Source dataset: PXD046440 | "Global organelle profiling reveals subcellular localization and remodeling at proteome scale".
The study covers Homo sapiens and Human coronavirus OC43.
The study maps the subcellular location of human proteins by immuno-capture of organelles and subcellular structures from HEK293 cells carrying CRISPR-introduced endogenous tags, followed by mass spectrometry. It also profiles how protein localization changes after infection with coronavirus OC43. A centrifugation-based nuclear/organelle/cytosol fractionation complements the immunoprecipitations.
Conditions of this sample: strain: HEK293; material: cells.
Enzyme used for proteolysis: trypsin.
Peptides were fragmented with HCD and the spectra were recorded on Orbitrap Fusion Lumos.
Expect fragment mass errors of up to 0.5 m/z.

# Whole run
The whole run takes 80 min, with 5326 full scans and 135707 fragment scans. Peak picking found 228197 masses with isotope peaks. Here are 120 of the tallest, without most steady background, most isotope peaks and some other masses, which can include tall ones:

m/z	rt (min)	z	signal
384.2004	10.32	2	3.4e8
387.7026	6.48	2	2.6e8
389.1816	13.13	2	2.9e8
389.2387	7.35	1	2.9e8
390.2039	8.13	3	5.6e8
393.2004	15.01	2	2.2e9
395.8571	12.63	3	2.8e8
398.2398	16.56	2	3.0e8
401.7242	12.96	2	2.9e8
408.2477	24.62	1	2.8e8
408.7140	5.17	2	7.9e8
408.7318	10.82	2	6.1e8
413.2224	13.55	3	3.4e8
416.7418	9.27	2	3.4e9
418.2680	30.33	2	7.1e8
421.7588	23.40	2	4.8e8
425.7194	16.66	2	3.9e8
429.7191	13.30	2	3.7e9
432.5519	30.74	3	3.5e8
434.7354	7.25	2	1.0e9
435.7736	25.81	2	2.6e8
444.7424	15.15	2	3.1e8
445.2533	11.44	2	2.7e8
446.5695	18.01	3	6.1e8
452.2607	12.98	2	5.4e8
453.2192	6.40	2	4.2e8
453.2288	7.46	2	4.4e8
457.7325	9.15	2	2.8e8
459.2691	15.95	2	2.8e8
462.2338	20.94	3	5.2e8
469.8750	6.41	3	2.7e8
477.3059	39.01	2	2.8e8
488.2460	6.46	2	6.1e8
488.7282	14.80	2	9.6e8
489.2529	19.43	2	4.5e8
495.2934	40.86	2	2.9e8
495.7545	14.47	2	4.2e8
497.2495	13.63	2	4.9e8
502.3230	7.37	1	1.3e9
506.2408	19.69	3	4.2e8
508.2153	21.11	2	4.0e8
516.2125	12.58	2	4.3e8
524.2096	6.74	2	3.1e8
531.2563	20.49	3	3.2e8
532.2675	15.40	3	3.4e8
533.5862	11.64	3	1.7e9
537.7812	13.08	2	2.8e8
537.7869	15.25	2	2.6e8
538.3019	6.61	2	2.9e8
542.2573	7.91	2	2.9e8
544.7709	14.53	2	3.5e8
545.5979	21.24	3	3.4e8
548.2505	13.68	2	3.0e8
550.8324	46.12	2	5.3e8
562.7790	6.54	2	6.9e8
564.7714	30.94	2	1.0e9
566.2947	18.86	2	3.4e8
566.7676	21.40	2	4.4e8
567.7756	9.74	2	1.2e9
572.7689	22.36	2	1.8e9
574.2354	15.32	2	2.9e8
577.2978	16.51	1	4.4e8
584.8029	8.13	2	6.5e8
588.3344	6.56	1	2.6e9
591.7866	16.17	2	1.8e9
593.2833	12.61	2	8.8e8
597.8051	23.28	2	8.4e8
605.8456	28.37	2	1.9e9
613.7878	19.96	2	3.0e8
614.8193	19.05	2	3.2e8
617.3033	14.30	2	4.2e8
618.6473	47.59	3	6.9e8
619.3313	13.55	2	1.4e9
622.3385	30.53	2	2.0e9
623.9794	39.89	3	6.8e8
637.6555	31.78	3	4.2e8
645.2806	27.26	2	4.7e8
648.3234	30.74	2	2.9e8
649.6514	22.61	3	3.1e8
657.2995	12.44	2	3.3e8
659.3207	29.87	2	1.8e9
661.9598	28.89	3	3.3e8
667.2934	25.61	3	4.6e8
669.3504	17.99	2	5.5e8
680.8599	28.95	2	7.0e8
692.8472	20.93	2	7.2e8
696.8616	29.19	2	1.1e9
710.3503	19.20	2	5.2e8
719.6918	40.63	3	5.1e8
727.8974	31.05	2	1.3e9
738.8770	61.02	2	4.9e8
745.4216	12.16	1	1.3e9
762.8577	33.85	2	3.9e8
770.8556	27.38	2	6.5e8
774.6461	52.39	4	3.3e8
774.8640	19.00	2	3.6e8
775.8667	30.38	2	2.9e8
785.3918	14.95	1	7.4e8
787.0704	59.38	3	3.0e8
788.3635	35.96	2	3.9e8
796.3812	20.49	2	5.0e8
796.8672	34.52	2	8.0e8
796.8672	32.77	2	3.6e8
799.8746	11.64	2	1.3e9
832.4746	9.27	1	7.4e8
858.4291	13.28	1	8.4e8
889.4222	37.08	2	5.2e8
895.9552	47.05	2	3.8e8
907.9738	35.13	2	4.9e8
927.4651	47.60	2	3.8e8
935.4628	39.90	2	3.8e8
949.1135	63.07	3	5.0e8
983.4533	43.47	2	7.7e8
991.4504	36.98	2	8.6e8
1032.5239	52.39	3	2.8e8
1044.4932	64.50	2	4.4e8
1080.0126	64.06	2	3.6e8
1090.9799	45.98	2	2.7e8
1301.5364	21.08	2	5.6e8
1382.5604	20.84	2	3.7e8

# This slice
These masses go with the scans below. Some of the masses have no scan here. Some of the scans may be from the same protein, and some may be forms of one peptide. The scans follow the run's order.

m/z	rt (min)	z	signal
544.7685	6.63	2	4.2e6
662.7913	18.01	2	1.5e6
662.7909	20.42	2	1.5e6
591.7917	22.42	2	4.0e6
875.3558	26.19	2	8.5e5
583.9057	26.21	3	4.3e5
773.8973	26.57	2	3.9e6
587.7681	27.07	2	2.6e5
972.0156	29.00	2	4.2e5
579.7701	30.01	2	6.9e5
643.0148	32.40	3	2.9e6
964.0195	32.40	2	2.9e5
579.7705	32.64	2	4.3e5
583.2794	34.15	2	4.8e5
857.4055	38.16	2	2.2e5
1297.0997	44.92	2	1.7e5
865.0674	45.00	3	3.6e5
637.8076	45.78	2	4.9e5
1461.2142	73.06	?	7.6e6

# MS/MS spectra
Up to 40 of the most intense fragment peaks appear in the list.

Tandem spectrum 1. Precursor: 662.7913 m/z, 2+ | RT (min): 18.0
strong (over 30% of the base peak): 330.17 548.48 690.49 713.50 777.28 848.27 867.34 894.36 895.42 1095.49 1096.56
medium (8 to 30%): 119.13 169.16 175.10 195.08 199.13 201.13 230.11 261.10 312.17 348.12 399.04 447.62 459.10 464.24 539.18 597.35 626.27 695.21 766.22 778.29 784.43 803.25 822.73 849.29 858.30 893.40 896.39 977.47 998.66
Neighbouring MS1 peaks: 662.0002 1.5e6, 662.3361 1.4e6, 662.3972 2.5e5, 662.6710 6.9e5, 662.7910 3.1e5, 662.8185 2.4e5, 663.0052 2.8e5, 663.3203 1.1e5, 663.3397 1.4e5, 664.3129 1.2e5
What each peak is: y4 (464.24), y6 (690.49), y7 (777.28), y8 (848.27), y9 (977.47), b3 (348.12), b5 (548.48), b2-H2O (199.13), b3-H2O (330.17), b4-H2O (459.10), y7 isotope (778.29), y8 isotope (849.29)
First choice: ESMEASPEAM(ox)VK (prob. 90%)

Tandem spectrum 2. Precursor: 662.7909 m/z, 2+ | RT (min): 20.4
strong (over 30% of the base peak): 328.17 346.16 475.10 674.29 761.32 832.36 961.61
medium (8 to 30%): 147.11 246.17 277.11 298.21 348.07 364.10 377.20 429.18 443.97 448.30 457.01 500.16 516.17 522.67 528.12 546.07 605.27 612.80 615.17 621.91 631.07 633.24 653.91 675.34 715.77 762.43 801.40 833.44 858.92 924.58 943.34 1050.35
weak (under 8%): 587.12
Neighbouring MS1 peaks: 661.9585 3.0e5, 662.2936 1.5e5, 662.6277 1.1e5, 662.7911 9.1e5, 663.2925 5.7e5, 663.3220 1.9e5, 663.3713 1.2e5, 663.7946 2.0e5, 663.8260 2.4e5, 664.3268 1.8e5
What each peak is: y1 (147.11), y2 (246.17), y3 (377.20), y4 (448.30), y6 (674.29), y7 (761.32), y8 (832.36), y9 (961.61), b3 (364.10), y9-H2O (943.34), b3-H2O (346.16), b4-H2O (475.10), b6-H2O (633.24), b5-H2O or y10-H2O^2+ (546.07), precursor-H2O^2+ (653.91), y6 isotope (675.34), y7 isotope (762.43), y8 isotope (833.44)
First choice: ESM(ox)EASPEAMVK (prob. 99%)

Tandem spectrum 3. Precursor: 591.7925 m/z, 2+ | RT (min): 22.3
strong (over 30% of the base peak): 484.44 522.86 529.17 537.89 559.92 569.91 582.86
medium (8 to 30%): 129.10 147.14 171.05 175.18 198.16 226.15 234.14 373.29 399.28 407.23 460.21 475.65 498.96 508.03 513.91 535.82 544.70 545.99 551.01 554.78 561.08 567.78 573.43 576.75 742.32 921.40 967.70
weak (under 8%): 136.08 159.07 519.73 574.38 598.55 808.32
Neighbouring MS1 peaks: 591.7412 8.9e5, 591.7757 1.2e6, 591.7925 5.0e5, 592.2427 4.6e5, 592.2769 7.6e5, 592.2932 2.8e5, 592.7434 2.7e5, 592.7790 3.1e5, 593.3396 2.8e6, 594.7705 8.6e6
What each peak is: y1 (147.14), y3 (407.23), y6 (742.32), y8 (967.70), y8^2+ (484.44), y1-H2O (129.10), b2-H2O (198.16), precursor-H2O^2+ (582.86), Y immonium (136.08)
First choice: QSPQTSFPYK (prob. 99%)

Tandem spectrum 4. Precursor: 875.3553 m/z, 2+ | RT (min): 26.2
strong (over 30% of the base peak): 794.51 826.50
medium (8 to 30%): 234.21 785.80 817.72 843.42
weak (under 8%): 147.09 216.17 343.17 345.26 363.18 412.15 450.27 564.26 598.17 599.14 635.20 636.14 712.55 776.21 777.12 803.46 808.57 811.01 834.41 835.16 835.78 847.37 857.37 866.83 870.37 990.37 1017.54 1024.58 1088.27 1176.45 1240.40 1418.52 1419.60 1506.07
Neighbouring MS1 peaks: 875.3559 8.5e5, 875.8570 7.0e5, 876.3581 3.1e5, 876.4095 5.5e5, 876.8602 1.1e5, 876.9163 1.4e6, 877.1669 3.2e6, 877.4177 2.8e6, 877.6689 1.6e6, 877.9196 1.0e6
What each peak is: y1 (147.09), y2 (234.21), y3 (363.18), y4 (450.27), y5 (564.26), y6 (635.20), y12 (1240.40), b2 (343.17), y2-H2O (216.17), y8-H2O (835.16), b3-H3PO4 (412.15), b4-H3PO4 (598.17), b6-H3PO4 (712.55), b8-H3PO4 (870.37), b9-H3PO4 (1017.54), b10-H3PO4 (1088.27), b13-H3PO4 (1418.52), precursor-H3PO4^2+ (826.50), b4-H3PO4 isotope (599.14), b13-H3PO4 isotope (1419.60)
First choice: RWS(ph)WGGSAM(ox)ANSESK (prob. 90%) / RWSWGGS(ph)AM(ox)ANSESK (prob. 5%)
Too few site-determining ions to place the modification firmly.

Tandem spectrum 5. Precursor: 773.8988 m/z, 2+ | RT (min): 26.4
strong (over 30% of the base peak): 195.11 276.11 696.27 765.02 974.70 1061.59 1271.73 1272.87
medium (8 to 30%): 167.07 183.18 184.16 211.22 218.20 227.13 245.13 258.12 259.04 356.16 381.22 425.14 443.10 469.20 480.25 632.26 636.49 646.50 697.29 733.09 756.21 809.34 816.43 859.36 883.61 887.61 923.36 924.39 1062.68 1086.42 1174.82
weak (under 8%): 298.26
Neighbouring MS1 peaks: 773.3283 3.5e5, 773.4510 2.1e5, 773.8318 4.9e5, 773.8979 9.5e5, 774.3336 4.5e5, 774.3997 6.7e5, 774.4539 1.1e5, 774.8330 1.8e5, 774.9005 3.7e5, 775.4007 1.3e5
What each peak is: y2 (218.20), y6 (646.50), y8 (816.43), y9 (887.61), y10 (974.70), y11 (1061.59), y12 (1174.82), y13 (1271.73), y13^2+ (636.49), b2 (276.11), b2-H2O (258.12), b3-NH3 (356.16), b4-NH3 (469.20), b9-H2O (883.61), a6 (632.26), precursor-H2O^2+ (765.02), y11 isotope (1062.68), y13 isotope (1272.87)
First choice: QM(ox)PLSSAGLQNSVAK (prob. 99%)

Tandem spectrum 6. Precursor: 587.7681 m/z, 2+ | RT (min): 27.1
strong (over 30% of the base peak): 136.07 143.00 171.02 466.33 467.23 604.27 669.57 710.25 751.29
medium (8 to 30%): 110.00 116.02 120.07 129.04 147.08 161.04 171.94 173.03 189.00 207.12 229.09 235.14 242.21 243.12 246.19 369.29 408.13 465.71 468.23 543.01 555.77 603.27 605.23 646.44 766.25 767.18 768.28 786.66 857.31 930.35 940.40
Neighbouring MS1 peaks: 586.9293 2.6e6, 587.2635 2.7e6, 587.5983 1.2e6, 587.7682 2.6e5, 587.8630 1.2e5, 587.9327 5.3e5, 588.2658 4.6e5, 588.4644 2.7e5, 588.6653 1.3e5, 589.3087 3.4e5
What each peak is: y1 (147.08), y4 (466.33), y6 (710.25), y7 (857.31), b2 (171.02), y1-H2O (129.04), a2 (143.00), F immonium (120.07)
First choice: AVM(ox)FPM(ox)STMK (prob. 90%) / AVM(ox)FPMSTM(ox)K (prob. 10%)
Too few site-determining ions to place the modification firmly.

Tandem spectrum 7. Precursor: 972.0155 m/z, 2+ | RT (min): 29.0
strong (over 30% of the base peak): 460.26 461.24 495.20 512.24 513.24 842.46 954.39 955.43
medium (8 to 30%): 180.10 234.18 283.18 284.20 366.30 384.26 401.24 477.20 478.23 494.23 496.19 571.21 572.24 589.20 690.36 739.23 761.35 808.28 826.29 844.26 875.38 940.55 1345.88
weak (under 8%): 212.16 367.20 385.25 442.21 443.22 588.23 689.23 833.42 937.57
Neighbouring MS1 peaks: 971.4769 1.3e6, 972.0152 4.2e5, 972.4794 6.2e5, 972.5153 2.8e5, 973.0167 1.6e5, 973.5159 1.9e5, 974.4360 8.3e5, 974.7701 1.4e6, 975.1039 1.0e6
What each peak is: y16^2+ (842.46), a4 (443.22), a5 (571.21)
First choice: IM(ox)PIQHTLSVQSASSTVK (prob. 60%)

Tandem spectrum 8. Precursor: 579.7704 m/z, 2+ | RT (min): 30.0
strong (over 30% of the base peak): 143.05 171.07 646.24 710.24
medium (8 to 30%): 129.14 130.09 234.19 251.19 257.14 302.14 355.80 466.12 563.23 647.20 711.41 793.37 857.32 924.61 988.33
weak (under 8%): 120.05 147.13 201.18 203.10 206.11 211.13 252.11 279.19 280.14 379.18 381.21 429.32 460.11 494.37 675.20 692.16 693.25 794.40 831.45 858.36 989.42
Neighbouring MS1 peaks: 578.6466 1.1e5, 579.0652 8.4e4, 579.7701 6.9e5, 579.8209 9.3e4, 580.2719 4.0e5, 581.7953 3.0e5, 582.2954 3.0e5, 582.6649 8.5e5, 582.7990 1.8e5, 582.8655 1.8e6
Against scan 6, this peptide measures about 16.00 Da lighter. The peaks in common include scan 6's b2, y1, y4, y6 and y7.
What each peak is: y1 (147.13), y3 (379.18), y4 (466.12), y6 (710.24), y6^2+ (355.80), y7 (857.32), y7^2+ (429.32), y8 (988.33), b2 (171.07), b3 (302.14), y1-H2O (129.14), y1-NH3 (130.09), y6-H2O (692.16), b6-H2O (675.20), a2 (143.05), F immonium (120.05), y6 isotope (711.41), y7 isotope (858.36), y8 isotope (989.42)
First choice: AVMFPM(ox)STMK (prob. 95%)

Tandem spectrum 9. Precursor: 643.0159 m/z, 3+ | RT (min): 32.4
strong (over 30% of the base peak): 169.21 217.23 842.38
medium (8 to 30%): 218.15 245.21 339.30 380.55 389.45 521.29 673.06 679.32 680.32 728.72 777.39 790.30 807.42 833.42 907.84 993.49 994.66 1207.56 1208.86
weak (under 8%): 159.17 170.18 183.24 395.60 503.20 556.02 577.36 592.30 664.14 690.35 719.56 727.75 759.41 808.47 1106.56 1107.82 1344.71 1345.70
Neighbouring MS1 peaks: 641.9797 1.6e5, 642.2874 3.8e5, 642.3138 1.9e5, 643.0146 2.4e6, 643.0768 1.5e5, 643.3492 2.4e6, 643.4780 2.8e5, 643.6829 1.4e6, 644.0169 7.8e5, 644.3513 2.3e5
What each peak is: y5 (521.29), y6 (592.30), y7 (679.32), y8 (807.42), y10 (993.49), y11 (1106.56), y12 (1207.56), y13 (1344.71), y13^2+ (673.06), y16^2+ (842.38), y17^2+ (907.84), b2 (245.21), y5-H2O (503.20), y8-NH3 (790.30), a2 (217.23), y7 isotope (680.32), y8 isotope (808.47), y10 isotope (994.66)
First choice: IMPIQHTLSVQSASSTVK (prob. 99%)

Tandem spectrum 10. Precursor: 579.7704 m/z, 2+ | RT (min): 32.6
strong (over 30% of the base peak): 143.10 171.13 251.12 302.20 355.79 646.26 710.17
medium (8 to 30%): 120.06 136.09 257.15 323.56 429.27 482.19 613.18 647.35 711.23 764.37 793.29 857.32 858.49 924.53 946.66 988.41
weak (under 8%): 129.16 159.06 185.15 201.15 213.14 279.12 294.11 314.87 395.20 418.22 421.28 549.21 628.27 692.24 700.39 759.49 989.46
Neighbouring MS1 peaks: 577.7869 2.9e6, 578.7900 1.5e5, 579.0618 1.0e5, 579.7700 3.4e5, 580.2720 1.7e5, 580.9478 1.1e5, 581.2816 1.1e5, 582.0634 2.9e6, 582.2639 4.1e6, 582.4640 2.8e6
The same precursor as scan 8, but 3 min later. A modification may sit on another residue here, which would move the fragments between the two sites. Shared peaks include that scan's b2, b3, y6, y6^2+, y7, y7^2+ and y8.
What each peak is: y2 (294.11), y3 (395.20), y4 (482.19), y5 (613.18), y6 (710.17), y6^2+ (355.79), y7 (857.32), y7^2+ (429.27), y8 (988.41), b2 (171.13), b3 (302.20), b7 (764.37), y1-H2O (129.16), y6-H2O (692.24), a2 (143.10), a4 (421.28), F immonium (120.06), y6 isotope (711.23), y7 isotope (858.49), y8 isotope (989.46)
First choice: AVMFPMSTM(ox)K (prob. 99%)

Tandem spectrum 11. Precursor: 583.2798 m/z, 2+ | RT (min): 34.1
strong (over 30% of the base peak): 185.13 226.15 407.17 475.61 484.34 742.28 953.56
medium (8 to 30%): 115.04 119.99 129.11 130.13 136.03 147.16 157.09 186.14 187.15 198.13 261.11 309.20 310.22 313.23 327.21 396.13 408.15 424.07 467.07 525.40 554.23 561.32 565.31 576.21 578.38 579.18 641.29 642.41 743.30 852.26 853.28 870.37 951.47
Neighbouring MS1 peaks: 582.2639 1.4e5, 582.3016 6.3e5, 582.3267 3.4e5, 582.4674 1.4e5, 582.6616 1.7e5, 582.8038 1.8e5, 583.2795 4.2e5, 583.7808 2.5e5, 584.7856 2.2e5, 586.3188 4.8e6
Relative to scan 3, the neutral mass is about 17.03 Da lighter. Shared peaks include scan 3's y1, y3, y6 and y8^2+.
What each peak is: y1 (147.16), y2 (310.22), y3 (407.17), y4 (554.23), y5 (641.29), y6 (742.28), y7 (870.37), y8^2+ (484.34), b4 (424.07), y1-H2O (129.11), a4 (396.13), F immonium (119.99), Y immonium (136.03), y3 isotope (408.15), y5 isotope (642.41), y6 isotope (743.30)
First choice: (pyro)-QSPQTSFPYK (prob. 99%)

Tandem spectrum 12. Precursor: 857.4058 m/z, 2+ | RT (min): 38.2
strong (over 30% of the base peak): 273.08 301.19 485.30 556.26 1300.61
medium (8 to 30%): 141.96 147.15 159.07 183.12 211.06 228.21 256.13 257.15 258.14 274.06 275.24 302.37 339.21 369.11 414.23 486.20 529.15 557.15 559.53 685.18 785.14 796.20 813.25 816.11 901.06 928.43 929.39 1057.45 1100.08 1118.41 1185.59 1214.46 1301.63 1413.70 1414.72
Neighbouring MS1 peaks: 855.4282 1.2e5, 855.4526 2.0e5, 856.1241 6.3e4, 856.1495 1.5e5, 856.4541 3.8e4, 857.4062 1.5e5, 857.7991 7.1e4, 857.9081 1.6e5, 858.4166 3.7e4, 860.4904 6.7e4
What each peak is: y1 (147.15), y4 (485.30), y5 (556.26), y6 (685.18), y7 (813.25), y8 (928.43), y9 (1057.45), y10 (1185.59), y11 (1300.61), y12 (1413.70), b2 (301.19), b3 (414.23), b4 (529.15), y2-NH3 (258.14), a2 (273.08), W immonium (159.07), y4 isotope (486.20), y5 isotope (557.15), y8 isotope (929.39), y11 isotope (1301.63), y12 isotope (1414.72)
First choice: (cam)-GWLDQEDQEAPLQK (prob. 70%)

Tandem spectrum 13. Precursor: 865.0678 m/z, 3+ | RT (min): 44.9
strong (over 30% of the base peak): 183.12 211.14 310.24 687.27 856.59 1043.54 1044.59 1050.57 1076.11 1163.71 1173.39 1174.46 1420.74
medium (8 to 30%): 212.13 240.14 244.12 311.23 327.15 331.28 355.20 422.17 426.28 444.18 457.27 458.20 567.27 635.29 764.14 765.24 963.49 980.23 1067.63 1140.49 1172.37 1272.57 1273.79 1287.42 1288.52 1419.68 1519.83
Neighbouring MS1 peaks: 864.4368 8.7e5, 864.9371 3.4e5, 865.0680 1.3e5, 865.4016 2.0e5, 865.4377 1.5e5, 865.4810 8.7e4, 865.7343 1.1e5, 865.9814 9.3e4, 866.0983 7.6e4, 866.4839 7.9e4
What each peak is: y2 (244.12), y3 (331.28), y7 (765.24), y9 (980.23), y10 (1140.49), y11 (1287.42), b5 (444.18), y9-NH3 (963.49), b3-H2O (240.14), b4-H2O (355.20), b5-H2O (426.28), y11 isotope (1288.52)
First choice: ASVDAPPQVNVEVFC(cam)NTSM(ox)EASPK (prob. 90%)

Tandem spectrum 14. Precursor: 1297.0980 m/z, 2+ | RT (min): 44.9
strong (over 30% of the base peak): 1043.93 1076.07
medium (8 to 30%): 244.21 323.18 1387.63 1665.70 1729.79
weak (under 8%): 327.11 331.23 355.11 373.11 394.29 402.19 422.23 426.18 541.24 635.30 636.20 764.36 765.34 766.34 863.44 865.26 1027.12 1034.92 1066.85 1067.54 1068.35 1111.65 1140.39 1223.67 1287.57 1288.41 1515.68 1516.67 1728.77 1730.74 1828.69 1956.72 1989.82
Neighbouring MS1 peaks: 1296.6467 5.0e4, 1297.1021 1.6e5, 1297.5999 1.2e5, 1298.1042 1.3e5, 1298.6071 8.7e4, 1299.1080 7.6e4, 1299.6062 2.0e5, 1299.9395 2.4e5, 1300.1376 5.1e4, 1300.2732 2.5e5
The same neutral mass as scan 13, in a different charge state and at about the same time. Shared peaks include that scan's y2, y3, y7, y10 and y11.
What each peak is: y2 (244.21), y3 (331.23), y4 (402.19), y7 (765.34), y10 (1140.39), y11 (1287.57), y13 (1515.68), y15 (1728.77), y18^2+ (1027.12), b4 (373.11), b6 (541.24), b8 (766.34), b4-H2O (355.11), b5-H2O (426.18), y13 isotope (1516.67)
First choice: ASVDAPPQVNVEVFC(cam)NTSM(ox)EASPK (prob. 90%)

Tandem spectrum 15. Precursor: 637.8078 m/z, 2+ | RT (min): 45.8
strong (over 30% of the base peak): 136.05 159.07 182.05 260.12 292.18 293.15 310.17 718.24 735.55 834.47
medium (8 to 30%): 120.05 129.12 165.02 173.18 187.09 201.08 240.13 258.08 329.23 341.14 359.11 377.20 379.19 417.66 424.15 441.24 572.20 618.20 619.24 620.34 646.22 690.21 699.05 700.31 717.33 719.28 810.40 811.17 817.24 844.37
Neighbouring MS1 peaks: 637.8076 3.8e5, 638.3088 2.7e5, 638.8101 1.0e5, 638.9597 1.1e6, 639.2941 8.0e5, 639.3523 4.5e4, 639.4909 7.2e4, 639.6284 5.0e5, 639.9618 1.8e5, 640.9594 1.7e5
What each peak is: y1 (182.05), y2 (310.17), y3 (441.24), y6 (817.24), b2 (201.08), b3 (258.08), b6 (572.20), b7 (735.55), b8 (834.47), y2-H2O (292.18), y3-NH3 (424.15), b3-H2O (240.13), b7-H2O (717.33), a2 (173.18), a4 (329.23), Y immonium (136.05)
First choice: VTGVTNYVMQY (prob. 98%)

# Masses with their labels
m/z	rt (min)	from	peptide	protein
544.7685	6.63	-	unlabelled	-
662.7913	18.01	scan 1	ESMEASPEAM(ox)VK	MAP7D3
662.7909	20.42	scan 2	ESM(ox)EASPEAMVK	MAP7D3
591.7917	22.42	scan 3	QSPQTSFPYK	MAP7D3
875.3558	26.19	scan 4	RWS(ph)WGGSAM(ox)ANSESK (site uncertain)	MAP7D3
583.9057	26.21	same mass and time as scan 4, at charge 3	RWS(ph)WGGSAM(ox)ANSESK (site uncertain)	MAP7D3
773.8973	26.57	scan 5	QM(ox)PLSSAGLQNSVAK	MAP7D3
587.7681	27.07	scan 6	AVM(ox)FPM(ox)STMK (site uncertain)	MAP7D3
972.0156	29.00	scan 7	IM(ox)PIQHTLSVQSASSTVK (uncertain)	MAP7D3, if the peptide is right
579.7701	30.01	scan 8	AVMFPM(ox)STMK	MAP7D3
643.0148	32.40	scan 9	IMPIQHTLSVQSASSTVK	MAP7D3
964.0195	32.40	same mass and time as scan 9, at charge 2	IMPIQHTLSVQSASSTVK	MAP7D3
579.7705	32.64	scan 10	AVMFPMSTM(ox)K	MAP7D3
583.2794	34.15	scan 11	(pyro)-QSPQTSFPYK	MAP7D3
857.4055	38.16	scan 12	(cam)-GWLDQEDQEAPLQK (uncertain)	MAP7D3, if the peptide is right
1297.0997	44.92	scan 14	ASVDAPPQVNVEVFC(cam)NTSM(ox)EASPK	MAP7D3
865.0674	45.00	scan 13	ASVDAPPQVNVEVFC(cam)NTSM(ox)EASPK	MAP7D3
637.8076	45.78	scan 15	VTGVTNYVMQY	MAP7D3
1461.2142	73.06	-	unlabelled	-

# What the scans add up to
- Scans 1, 2, 3, 4, 5, 6, 8, 9, 10, 11, 13, 14 and 15: 8 peptides of MAP7 domain-containing protein 3 (MAP7D3, Q8IWC1). These scans cover residues 163-177, 199-213, 246-256, 271-280, 301-324, 436-447 and 532-559 of its 876 residues. Scans 7 and 12 may belong here too.